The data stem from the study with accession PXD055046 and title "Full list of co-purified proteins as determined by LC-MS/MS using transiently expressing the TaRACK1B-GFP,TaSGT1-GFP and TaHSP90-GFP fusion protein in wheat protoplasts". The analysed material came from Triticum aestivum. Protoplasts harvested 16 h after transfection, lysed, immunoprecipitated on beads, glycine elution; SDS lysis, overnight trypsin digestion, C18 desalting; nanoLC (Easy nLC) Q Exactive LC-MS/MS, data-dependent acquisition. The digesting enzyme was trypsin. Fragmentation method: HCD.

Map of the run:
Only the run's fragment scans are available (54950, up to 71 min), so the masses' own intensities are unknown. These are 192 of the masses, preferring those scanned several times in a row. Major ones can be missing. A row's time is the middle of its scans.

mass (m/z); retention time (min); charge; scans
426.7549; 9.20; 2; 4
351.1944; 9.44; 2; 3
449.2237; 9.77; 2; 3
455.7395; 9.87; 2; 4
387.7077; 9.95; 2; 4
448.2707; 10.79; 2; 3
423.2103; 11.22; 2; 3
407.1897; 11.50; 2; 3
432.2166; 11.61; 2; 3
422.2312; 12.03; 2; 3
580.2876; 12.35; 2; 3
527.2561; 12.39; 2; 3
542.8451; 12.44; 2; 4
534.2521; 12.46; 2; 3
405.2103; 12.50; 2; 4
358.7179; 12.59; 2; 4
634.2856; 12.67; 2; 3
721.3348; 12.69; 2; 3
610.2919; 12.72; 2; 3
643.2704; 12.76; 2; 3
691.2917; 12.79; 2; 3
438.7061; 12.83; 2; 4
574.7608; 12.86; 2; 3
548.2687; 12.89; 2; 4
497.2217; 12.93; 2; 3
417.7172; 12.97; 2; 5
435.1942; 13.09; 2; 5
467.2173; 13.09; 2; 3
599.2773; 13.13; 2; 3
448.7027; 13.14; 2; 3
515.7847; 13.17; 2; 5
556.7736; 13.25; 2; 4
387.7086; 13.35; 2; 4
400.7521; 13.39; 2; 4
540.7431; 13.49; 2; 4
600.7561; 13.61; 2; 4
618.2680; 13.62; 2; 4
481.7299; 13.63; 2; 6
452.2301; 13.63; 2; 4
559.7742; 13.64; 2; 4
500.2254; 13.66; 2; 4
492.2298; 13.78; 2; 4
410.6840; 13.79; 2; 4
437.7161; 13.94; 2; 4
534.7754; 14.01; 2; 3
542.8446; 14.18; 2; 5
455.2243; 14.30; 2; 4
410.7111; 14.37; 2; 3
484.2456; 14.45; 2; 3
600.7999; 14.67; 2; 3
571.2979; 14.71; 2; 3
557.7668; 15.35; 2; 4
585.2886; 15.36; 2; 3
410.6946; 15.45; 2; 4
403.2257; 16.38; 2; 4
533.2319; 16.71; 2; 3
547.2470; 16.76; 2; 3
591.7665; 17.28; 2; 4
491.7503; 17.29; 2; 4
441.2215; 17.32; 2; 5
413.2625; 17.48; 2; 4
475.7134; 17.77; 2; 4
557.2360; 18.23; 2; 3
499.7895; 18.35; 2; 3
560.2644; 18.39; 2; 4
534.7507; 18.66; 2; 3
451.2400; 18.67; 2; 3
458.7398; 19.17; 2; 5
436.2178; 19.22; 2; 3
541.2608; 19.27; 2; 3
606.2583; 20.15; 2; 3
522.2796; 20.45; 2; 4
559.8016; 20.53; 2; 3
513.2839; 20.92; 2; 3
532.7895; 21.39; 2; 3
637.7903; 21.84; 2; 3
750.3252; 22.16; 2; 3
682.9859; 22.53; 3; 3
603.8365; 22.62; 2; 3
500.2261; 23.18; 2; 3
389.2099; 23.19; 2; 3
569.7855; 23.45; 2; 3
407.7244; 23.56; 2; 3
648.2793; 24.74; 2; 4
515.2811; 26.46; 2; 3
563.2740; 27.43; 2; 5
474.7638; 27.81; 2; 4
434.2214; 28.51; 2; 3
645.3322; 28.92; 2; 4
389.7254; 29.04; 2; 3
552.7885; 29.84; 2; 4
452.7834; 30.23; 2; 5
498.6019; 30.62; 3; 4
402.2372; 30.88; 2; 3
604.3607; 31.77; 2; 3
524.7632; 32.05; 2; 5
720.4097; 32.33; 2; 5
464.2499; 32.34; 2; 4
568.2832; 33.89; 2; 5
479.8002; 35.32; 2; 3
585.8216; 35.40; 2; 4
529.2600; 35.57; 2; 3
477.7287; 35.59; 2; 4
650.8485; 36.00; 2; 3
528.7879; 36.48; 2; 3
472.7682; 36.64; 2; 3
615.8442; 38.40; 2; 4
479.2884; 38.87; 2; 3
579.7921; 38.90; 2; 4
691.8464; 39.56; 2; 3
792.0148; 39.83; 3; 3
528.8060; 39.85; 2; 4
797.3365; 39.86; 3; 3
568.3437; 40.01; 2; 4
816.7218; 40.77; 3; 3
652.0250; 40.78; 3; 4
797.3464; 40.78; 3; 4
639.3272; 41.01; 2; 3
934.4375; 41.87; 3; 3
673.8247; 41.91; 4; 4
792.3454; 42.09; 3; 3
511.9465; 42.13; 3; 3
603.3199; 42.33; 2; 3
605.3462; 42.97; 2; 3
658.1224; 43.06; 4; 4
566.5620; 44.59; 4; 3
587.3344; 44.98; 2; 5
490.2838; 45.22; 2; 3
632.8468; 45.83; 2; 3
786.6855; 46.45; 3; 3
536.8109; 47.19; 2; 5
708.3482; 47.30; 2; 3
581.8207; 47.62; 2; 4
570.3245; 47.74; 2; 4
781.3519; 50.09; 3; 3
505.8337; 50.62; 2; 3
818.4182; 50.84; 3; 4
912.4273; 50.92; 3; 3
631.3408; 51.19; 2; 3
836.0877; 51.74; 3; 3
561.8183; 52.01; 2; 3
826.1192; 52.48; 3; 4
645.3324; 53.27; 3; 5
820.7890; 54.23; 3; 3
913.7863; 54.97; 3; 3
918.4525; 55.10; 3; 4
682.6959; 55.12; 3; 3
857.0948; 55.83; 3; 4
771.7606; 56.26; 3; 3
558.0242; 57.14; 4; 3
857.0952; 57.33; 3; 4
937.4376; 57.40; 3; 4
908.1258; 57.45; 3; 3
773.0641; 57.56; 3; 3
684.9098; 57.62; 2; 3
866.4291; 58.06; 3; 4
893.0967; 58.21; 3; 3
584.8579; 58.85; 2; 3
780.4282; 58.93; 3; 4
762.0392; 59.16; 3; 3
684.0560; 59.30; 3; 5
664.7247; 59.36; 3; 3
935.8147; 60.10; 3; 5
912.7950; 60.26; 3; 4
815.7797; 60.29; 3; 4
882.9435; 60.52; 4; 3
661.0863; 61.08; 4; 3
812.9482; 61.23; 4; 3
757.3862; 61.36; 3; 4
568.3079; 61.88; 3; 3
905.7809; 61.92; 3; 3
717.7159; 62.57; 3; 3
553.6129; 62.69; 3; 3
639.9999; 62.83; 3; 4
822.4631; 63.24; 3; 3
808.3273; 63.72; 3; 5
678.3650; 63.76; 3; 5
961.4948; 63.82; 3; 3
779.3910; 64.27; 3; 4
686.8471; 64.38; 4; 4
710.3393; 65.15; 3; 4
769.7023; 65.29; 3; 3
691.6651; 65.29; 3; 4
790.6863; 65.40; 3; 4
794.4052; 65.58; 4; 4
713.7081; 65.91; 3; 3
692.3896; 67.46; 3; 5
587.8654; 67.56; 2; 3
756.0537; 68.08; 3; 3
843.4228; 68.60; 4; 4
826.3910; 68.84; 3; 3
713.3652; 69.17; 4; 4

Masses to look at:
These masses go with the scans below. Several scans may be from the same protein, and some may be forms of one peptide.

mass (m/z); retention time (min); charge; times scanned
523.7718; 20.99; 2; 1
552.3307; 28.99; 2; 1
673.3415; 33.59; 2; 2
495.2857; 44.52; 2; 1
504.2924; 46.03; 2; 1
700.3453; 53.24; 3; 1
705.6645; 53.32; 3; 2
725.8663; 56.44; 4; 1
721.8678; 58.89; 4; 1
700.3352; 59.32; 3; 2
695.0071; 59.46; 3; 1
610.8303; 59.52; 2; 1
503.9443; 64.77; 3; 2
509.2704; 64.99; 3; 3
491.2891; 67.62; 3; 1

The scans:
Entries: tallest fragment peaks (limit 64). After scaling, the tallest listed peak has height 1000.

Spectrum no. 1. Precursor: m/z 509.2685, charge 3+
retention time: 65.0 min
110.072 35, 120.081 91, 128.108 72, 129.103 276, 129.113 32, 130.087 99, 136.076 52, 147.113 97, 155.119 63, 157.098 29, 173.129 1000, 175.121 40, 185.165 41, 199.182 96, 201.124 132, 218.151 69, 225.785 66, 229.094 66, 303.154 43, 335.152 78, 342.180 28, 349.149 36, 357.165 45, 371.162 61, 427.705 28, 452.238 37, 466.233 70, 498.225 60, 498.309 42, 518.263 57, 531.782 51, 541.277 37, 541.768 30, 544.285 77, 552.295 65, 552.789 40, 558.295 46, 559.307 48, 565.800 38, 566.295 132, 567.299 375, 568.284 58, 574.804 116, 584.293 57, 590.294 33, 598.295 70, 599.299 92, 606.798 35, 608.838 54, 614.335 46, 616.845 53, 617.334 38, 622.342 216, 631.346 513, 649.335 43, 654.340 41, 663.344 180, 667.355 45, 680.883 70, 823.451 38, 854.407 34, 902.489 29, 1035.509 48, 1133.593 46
Sequences that fit:
  TVLIM[Oxidation]ELINNIAK and a calcium ion in place of two protons (+37.947 Da), position not fixed by the fragments	possible
Annotation: a2 173.129 | y11-64^2 631.346 | y1-18 129.103 | y11^2 663.344 | b2 201.124 | y10-64^2 574.804 | y1-17 130.087 | y1 147.113 | y10-17^2 598.295 | y2 218.151 | y11-18^2 654.340 | y10^2 606.798 | b7 854.407 | internal INN 342.180

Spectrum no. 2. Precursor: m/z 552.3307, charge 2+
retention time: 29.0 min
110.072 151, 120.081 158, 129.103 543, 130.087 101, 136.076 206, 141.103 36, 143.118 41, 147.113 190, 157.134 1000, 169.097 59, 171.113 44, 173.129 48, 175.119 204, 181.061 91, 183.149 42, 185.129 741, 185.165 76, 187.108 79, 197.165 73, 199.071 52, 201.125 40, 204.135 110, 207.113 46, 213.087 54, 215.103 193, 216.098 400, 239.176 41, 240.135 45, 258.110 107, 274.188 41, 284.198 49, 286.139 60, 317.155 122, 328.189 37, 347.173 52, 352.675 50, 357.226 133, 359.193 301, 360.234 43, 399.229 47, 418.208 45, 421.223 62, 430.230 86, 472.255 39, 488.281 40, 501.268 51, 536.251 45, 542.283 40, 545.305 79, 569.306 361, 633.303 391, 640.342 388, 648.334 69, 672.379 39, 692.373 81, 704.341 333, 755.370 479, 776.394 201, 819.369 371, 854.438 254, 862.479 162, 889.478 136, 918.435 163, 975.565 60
Sequences that fit:
  KIGLFGGAGVGK	probable
Annotation: y1-18 129.103 | y1 147.113 | y10 862.479 | Imm-F 120.081 | y2 204.135 | y1-17 130.087 | y8 692.373 | y7 545.305 | y2-17 187.108 | y11 975.565 | y6 488.281

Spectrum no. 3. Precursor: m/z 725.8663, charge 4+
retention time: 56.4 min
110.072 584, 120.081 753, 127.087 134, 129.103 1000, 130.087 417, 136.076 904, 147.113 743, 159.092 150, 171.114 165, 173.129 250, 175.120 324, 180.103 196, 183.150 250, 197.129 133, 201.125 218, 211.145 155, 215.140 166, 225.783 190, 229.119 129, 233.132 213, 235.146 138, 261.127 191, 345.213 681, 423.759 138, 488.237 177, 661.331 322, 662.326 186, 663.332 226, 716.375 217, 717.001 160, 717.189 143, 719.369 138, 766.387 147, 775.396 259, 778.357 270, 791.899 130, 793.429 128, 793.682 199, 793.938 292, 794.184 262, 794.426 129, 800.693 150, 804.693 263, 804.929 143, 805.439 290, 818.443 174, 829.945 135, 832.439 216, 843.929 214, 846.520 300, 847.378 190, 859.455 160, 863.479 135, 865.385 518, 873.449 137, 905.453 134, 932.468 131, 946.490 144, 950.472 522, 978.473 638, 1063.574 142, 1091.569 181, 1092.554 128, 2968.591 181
Sequences that fit:
  FRFPDDSIIM[Oxidation]LTEEQTDPYKIPTK	probable
Annotation: y1-18 129.103 | Imm-Y 136.076 | Imm-F 120.081 | y1 147.113 | y3 345.213 | b8 978.473 | a8 950.472 | b7 865.385 | y1-17 130.087 | y7 846.520 | b6 778.357 | y13^2 775.396 | b5 663.332 | b7-18 847.378 | b9 1091.569 | y13-18^2 766.387 | y7^2 423.759 | y15^2 905.453

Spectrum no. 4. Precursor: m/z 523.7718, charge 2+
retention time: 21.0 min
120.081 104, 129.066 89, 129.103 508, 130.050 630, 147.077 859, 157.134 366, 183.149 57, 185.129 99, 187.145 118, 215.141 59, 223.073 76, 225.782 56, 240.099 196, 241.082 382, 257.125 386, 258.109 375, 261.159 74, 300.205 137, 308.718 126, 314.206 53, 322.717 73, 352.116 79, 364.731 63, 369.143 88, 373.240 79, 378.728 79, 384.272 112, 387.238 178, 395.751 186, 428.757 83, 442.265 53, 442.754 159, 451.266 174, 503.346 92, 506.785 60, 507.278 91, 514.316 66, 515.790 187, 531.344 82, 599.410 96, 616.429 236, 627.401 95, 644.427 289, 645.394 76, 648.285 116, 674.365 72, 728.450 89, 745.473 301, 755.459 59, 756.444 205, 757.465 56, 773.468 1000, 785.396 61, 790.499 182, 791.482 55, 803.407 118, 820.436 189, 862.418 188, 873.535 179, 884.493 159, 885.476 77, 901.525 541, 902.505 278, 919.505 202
Sequences that fit:
  AITLEEENK	probable
Annotation: y1-18 129.103 | a2 157.134 | y7 862.418 | y5 648.285 | b2 185.129 | y2 261.159

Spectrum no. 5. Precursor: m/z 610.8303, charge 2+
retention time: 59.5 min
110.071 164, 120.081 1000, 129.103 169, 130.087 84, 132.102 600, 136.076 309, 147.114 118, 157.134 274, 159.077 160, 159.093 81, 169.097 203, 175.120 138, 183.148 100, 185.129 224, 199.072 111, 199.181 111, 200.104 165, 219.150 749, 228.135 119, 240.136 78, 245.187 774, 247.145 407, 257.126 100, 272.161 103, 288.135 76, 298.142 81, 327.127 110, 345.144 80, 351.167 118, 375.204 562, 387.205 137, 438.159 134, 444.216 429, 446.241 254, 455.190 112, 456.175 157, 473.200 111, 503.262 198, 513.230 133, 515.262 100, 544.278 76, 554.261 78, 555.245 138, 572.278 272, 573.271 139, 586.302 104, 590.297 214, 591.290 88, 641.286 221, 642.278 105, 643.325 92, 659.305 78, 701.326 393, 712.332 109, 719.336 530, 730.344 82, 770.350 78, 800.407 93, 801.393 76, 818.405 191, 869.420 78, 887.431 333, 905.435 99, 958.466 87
Sequences that fit:
  FVQAGSEVSALL	confident
Annotation: Imm-F 120.081 | y2 245.187 | a2 219.150 | y1 132.102 | b3 375.204 | b7 719.336 | b2 247.145 | b7-18 701.326 | b9-18 887.431 | internal AL-28 157.134 | b6-18 572.278 | b4 446.241 | internal AL 185.129 | b6 590.297 | b5 503.262 | b8 818.405 | internal QA 200.104 | internal SA 159.077 | b6-17 573.271 | internal VQ 228.135 | internal SAL 272.161 | internal QAG 257.126 | b9 905.435 | b10-18 958.466

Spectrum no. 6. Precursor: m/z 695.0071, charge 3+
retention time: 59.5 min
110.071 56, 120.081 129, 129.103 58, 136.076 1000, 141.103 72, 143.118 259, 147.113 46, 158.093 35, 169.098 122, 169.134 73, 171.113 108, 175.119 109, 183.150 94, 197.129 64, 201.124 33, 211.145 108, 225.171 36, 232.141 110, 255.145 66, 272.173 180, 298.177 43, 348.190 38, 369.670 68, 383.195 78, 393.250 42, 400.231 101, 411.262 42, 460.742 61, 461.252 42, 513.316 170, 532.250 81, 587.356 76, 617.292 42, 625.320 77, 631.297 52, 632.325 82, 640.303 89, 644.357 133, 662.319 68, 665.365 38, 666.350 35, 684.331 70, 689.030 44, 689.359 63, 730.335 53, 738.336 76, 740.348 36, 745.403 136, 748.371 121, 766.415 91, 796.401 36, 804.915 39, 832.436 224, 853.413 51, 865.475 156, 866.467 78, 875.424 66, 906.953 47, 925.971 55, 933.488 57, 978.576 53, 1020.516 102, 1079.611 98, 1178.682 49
Sequences that fit:
  GIYPAVDPLDSTSTMLQPR + a sodium ion in place of a proton (+21.982 Da) (site open)	probable
Annotation: Imm-Y 136.076 | a2 143.118 | y7 832.436 | y2 272.173 | y4 513.316 | y6 745.403 | y5 644.357 | internal PA 169.098 | y1 175.119 | b2 171.113 | internal PL 211.145 | y9 1020.516 | y3 400.231 | internal PL-28 183.150 | internal PA-28 141.103 | y16^2 875.424 | y2-17 255.145 | y8 933.488 | y1-17 158.093

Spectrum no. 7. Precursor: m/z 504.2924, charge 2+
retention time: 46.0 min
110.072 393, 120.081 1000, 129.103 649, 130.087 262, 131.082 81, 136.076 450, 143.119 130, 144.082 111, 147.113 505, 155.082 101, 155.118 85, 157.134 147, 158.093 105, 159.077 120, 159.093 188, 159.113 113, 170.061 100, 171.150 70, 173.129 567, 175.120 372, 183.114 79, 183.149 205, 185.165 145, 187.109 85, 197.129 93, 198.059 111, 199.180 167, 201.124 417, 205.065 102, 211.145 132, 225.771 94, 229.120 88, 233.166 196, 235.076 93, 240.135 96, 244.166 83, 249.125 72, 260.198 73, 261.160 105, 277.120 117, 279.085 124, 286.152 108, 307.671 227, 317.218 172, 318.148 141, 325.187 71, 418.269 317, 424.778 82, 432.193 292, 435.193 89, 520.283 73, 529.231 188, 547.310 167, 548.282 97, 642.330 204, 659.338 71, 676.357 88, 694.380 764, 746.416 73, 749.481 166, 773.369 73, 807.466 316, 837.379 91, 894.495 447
Sequences that fit:
  LSIFETGIK	confident
Annotation: Imm-F 120.081 | y6 694.380 | y1-18 129.103 | a2 173.129 | y1 147.113 | y8 894.495 | b2 201.124 | y4 418.269 | y7 807.466 | y1-17 130.087 | internal IF-28 233.166 | y3 317.218 | y5 547.310 | internal TG 159.077 | internal FE 277.120 | internal IF 261.160 | internal TG-28 131.082 | b2-18 183.114 | y2 260.198 | internal FE-28 249.125

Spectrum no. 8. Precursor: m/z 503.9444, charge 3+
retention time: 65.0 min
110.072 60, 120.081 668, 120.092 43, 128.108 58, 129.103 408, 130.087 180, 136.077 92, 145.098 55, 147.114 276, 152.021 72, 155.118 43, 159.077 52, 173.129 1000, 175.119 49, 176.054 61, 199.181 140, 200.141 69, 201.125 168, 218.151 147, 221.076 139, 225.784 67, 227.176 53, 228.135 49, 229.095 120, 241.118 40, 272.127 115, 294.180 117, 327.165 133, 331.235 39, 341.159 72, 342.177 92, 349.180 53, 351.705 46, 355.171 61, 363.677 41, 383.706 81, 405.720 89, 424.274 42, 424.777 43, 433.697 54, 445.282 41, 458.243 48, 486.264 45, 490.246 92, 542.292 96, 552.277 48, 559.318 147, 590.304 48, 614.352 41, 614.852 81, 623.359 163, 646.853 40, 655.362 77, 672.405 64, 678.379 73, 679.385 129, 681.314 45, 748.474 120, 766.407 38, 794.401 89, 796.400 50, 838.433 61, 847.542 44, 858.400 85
Sequences that fit:
  TVLIMELINNIAK with a potassium ion in place of a proton (+37.956 Da); the site is not settled	probable
Annotation: a2 173.129 | y1-18 129.103 | y1 147.114 | y1-17 130.087 | b2 201.125 | y2 218.151 | y5 559.318 | y5-17 542.292 | internal INN 342.177 | y11^2 655.362 | y2-18 200.141 | y6 672.405 | y10-17^2 590.304 | y4 445.282 | y3 331.235

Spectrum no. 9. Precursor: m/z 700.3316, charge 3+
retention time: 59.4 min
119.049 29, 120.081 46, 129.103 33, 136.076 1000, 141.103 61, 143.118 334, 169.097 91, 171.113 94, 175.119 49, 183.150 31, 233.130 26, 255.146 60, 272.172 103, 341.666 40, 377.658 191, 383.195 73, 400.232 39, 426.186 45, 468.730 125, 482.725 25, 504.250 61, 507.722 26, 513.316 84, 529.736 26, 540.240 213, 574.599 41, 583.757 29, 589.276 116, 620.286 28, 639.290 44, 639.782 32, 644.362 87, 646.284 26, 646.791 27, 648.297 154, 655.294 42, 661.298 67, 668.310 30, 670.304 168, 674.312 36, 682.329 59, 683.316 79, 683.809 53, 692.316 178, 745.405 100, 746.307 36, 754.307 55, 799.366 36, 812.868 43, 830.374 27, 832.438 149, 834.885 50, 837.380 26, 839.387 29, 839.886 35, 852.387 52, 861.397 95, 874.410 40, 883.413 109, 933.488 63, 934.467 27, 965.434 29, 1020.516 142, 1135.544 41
Compared with scan 6, the neutral mass is about 15.97 Da heavier. Recurring here: scan 6's y2, y3, y4, y5, y6, y7, y8 and y9. Moved by the same mass, divided by the ion's charge: scan 6's y16^2 to 883.413.
Sequences that fit:
  GIYPAVDPLDSTSTMLQPR plus a calcium ion in place of two protons (+37.947 Da), site not determined	probable
Annotation: Imm-Y 136.076 | a2 143.118 | y7 832.438 | y9 1020.516 | y16^3 589.276 | y16^2 883.413 | y2 272.172 | y6 745.405 | b2 171.113 | internal PA 169.097 | y5 644.362 | y4 513.316 | y8 933.488 | internal PA-28 141.103 | y2-17 255.146 | b7 754.307 | y15^2 834.885 | y1 175.119 | y10 1135.544 | y16-18^2 874.410 | y3 400.232 | y14^2 799.366

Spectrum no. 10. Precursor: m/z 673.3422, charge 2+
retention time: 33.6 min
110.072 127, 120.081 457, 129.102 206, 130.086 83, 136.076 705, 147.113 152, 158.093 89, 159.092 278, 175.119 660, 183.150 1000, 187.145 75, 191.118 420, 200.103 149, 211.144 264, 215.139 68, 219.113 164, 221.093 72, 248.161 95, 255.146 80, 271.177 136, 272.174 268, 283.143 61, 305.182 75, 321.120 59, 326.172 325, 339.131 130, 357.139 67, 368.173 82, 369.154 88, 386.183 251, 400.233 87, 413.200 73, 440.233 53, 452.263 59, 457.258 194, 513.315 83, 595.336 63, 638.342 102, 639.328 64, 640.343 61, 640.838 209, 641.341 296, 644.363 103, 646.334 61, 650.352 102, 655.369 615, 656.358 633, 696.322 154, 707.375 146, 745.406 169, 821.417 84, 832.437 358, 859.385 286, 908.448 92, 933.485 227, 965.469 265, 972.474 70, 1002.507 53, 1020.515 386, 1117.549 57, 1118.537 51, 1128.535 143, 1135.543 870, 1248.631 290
Against scan 6, this peptide measures about 737.33 Da lighter. The peaks in common include scan 6's y2, y3, y4, y5, y6, y7, y8 and y9.
Sequences that fit:
  PLDSTSTMLQPR	confident
Annotation: a2 183.150 | y10 1135.543 | y1 175.119 | y9 1020.515 | y7 832.437 | b3 326.172 | y11 1248.631 | y2 272.174 | b2 211.144 | y8 933.485 | y6 745.406 | y5 644.363 | y1-17 158.093 | y3 400.233 | y4 513.315 | y2-17 255.146 | b4 413.200 | y9-18 1002.507

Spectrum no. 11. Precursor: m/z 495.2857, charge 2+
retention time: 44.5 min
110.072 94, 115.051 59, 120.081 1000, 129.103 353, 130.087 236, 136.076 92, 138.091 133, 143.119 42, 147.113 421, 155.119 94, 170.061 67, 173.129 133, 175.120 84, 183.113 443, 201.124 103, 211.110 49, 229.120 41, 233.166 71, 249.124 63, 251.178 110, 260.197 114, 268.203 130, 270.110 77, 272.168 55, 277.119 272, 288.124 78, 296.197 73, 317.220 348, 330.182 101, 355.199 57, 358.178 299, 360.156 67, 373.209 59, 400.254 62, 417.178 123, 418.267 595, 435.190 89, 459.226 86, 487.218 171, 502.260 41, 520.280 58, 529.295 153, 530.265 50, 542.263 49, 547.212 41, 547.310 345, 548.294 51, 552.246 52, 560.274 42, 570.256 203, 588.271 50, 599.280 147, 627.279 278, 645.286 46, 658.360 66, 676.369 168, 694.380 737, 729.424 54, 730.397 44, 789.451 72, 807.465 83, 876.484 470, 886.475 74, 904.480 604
Compared with scan 7, this peptide measures about 18.01 Da lighter. Recurring here: scan 7's y1, y2, y3, y4, y5, y6 and y7. Moved by the same mass: scan 7's b2 to 183.113, y8 to 876.484.
Sequences that fit:
  LS[Dehydrated]IFETGIK	probable
Annotation: Imm-F 120.081 | y6 694.380 | y4 418.267 | y8 876.484 | b2 183.113 | y1 147.113 | y1-18 129.103 | y3 317.220 | y5 547.310 | internal FE 277.119 | y1-17 130.087 | y6-18 676.369 | y5-18 529.295 | a3 268.203 | y2 260.197 | y4-17^2 201.124 | internal S[Dehydrated]IF 330.182 | a2 155.119 | internal FETG 435.190 | internal S[Dehydrated]IFE 459.226 | y7 807.465 | b3 296.197 | y7-18 789.451 | internal FE-28 249.124 | y4-18 400.254

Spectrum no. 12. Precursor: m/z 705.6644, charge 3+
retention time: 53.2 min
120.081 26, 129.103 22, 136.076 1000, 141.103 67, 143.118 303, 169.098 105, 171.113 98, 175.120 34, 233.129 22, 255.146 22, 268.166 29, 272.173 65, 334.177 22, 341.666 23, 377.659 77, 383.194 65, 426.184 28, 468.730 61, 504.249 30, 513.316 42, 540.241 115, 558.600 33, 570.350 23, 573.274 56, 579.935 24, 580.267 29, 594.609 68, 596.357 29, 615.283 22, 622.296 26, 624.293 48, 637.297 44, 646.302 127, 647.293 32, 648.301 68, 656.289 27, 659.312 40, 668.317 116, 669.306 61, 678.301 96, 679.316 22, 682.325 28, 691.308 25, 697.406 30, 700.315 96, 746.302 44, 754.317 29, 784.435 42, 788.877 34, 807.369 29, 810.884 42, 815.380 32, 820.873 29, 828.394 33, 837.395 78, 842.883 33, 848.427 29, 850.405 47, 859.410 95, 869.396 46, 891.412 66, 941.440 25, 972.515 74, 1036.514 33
Against scan 9, this peptide measures about 16.00 Da heavier. Shared peaks include that scan's b2, b7, y1, y2 and y4. Shifted by that mass, divided by the ion's charge: scan 9's y7 to 848.427, y9 to 1036.514, y14^2 to 807.369, y15^2 to 842.883, y16^2 to 891.412.
Sequences that fit:
  GIYPAVDPLDSTSTM[Oxidation]LQPR and a potassium ion in place of a proton (+37.956 Da), position not fixed by the fragments	likely
Annotation: Imm-Y 136.076 | a2 143.118 | internal PA 169.098 | b2 171.113 | y16-64^2 859.410 | y9-64 972.515 | y16^3 594.609 | internal PA-28 141.103 | y16^2 891.412 | y2 272.173 | y15-64^2 810.884 | y4 513.316 | y7-64 784.435 | y1 175.120 | y9 1036.514 | y15^2 842.883 | y6-64 697.406 | y7 848.427 | y5-64 596.357 | b7 754.317 | internal PAV 268.166 | y14^2 807.369 | b3 334.177 | y2-17 255.146

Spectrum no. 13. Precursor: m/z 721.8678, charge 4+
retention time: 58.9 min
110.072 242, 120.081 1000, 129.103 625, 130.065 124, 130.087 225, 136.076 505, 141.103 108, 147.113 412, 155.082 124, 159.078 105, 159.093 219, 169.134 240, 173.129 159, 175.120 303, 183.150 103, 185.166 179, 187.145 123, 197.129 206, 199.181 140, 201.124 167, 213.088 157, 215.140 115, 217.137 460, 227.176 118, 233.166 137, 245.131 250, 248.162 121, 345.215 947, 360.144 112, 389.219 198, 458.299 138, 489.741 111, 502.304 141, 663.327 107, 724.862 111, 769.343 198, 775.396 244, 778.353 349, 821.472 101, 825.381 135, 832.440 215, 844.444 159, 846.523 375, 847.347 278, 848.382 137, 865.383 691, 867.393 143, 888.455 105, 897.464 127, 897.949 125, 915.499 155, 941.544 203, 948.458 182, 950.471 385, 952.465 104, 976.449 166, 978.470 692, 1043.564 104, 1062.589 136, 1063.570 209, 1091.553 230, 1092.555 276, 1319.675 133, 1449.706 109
Compared with scan 3, this peptide measures about 15.99 Da lighter. Recurring here: that scan's b6, b7, b8, b9, y1, y3, y7 and y13^2. Moved by the same mass, divided by the ion's charge: scan 3's y15^2 to 897.464.
Sequences that fit:
  FRFPDDSIIMLTEEQTDPYKIPTK	confident
Annotation: Imm-F 120.081 | y3 345.215 | b8 978.470 | b7 865.383 | y1-18 129.103 | Imm-Y 136.076 | y1 147.113 | a8 950.471 | y7 846.523 | b6 778.353 | b9 isotope 1092.555 | internal FP 245.131 | y13^2 775.396 | b9 1091.553 | y1-17 130.087 | internal LT-18 197.129 | internal PYK 389.219 | internal SI 201.124 | internal SI-28 173.129 | internal PD 213.088 | internal PYKI 502.304 | internal II-28 199.181 | y4 458.299 | y9 1062.589 | y11 1319.675 | y15^2 897.464 | internal LT-28 187.145 | y2 248.162 | internal II 227.176 | internal LT 215.140 | internal TEE 360.144 | b8^2 489.741 | y12^2 724.862 | b5 663.327 | y15-18^2 888.455

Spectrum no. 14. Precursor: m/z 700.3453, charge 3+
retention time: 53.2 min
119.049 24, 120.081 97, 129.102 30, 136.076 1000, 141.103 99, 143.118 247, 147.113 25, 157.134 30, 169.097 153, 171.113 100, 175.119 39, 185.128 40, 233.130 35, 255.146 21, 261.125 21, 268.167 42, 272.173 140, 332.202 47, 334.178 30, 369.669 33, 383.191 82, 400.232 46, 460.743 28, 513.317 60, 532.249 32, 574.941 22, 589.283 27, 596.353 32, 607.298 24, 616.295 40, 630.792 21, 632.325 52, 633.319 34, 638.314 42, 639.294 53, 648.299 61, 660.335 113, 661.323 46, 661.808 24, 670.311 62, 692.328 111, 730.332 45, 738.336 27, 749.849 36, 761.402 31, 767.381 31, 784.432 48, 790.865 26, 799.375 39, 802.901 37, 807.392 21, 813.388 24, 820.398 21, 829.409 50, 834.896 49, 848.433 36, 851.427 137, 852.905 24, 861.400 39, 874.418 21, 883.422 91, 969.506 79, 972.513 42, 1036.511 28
Relative to scan 6, this peptide measures about 16.01 Da heavier. The peaks in common include that scan's b2, y1, y2, y3 and y4. Moved by the same mass, divided by the ion's charge: scan 6's y6 to 761.402, y7 to 848.433, y9 to 1036.511, y16^2 to 883.422.
Sequences that fit:
  GIYPAVDPLDSTSTM[Oxidation]LQPR with a sodium ion in place of a proton (+21.982 Da) (unlocalised)	probable
Annotation: Imm-Y 136.076 | a2 143.118 | internal PA 169.097 | y2 272.173 | y16-64^2 851.427 | b2 171.113 | internal PA-28 141.103 | y16^2 883.422 | y4 513.317 | y15^2 834.896 | y7-64 784.432 | y3 400.232 | y9-64 972.513 | internal PAV 268.167 | y14^2 799.375 | y1 175.119 | y15-64^2 802.901 | y7 848.433 | y13^2 749.849 | internal YP-28 233.130 | y5-64 596.353 | y6 761.402 | y14-64^2 767.381 | b3 334.178 | y9 1036.511 | b7 738.336 | y16^3 589.283 | y14-17^2 790.865 | y16-18^2 874.418 | internal YP 261.125 | y2-17 255.146

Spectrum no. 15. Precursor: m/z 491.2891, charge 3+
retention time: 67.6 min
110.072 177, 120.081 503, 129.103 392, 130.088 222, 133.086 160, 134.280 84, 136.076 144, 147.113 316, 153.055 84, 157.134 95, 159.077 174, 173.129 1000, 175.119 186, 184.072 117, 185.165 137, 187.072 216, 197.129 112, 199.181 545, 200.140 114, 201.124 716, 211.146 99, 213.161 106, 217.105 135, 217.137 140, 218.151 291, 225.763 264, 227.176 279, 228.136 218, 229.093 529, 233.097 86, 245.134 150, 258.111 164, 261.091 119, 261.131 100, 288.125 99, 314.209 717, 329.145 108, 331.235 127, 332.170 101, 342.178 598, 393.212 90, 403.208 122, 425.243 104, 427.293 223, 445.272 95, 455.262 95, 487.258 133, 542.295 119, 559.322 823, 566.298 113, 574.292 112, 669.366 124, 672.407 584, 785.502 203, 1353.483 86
Relative to scan 8, this peptide measures about 37.97 Da lighter. The peaks in common include scan 8's b2, y1, y2, y3, y5 and y6.
Sequences that fit:
  TVLIMELINNIAK	confident
Annotation: a2 173.129 | y5 559.322 | b3 314.209 | b2 201.124 | internal INN 342.178 | y6 672.407 | internal LI-28 199.181 | internal NN 229.093 | y1-18 129.103 | y1 147.113 | y2 218.151 | internal LI 227.176 | b4 427.293 | y1-17 130.088 | internal IN 228.136 | internal IM 245.134 | internal IM-28 217.137 | internal VL-28 185.165 | internal LIME 487.258 | y3 331.235 | b6-18 669.366 | internal ME 261.091 | y5-17 542.295 | y2-18 200.140 | internal VL 213.161 | internal LINN 455.262 | internal ME-28 233.097

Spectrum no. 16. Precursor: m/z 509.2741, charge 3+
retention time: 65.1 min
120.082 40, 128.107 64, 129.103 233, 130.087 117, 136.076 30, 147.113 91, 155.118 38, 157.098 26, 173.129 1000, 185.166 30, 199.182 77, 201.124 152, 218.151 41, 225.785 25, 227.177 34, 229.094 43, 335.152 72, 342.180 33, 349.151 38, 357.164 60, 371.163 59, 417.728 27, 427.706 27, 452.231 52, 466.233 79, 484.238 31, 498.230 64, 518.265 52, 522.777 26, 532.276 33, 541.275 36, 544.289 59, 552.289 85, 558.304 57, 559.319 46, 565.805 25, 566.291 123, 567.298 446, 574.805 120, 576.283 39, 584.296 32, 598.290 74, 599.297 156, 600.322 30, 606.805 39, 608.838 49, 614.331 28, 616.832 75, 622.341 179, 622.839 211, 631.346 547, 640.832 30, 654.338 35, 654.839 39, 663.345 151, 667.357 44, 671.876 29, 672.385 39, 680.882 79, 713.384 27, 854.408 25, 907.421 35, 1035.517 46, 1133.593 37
Against scan 8, this peptide measures about 15.99 Da heavier. Recurring here: that scan's b2, y1, y2 and y5. Shifted by that mass, divided by the ion's charge: scan 8's y11^2 to 663.345.
Sequences that fit:
  TVLIM[Oxidation]ELINNIAK with a potassium ion in place of a proton (+37.956 Da) (unlocalised)	probable
Annotation: a2 173.129 | y11-64^2 631.346 | y1-18 129.103 | b2 201.124 | y11^2 663.345 | y10-64^2 574.805 | y1-17 130.087 | y1 147.113 | y10-17^2 598.290 | y9-64 1035.517 | y5 559.319 | y2 218.151 | y10^2 606.805 | y11-17^2 654.839 | y11-18^2 654.338 | internal INN 342.180 | b7 854.408

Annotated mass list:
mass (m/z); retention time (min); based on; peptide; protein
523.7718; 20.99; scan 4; AITLEEENK; atpB
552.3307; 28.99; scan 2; KIGLFGGAGVGK; atpB
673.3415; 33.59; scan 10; PLDSTSTMLQPR; atpB
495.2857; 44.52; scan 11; LS[Dehydrated]IFETGIK; atpB
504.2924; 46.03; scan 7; LSIFETGIK; atpB
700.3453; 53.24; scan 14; GIYPAVDPLDSTSTM[Oxidation]LQPR plus a sodium ion in place of a proton (+21.982 Da), site not determined; atpB
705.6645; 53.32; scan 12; GIYPAVDPLDSTSTM[Oxidation]LQPR plus a potassium ion in place of a proton (+37.956 Da), site not determined (uncertain); atpB, if the peptide is right
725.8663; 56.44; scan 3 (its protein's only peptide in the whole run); FRFPDDSIIM[Oxidation]LTEEQTDPYKIPTK; Metacaspase (A0A9R1F3C2) (rests on one peptide)
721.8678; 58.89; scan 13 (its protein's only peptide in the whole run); FRFPDDSIIMLTEEQTDPYKIPTK; Metacaspase (A0A9R1F3C2) (rests on one peptide)
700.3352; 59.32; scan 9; GIYPAVDPLDSTSTMLQPR plus a calcium ion in place of two protons (+37.947 Da), site not determined; atpB
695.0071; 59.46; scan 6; GIYPAVDPLDSTSTMLQPR with a sodium ion in place of a proton (+21.982 Da); the site is not settled; atpB
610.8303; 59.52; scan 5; FVQAGSEVSALL; atpB
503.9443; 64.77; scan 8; TVLIMELINNIAK and a potassium ion in place of a proton (+37.956 Da), position not fixed by the fragments; atpB
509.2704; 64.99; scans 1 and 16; TVLIM[Oxidation]ELINNIAK plus a potassium ion in place of a proton (+37.956 Da), site not determined; atpB
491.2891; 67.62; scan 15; TVLIMELINNIAK; atpB

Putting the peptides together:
- Scans 2, 4, 5, 6, 7, 8, 9, 10, 11, 14, 15 and 16: 7 peptides of ATP synthase subunit beta, chloroplastic (atpB, P20858). These scans cover residues 146-154, 167-191, 278-289, 360-378 and 487-495 of its 498 residues. Scans 1 and 12 may belong here too.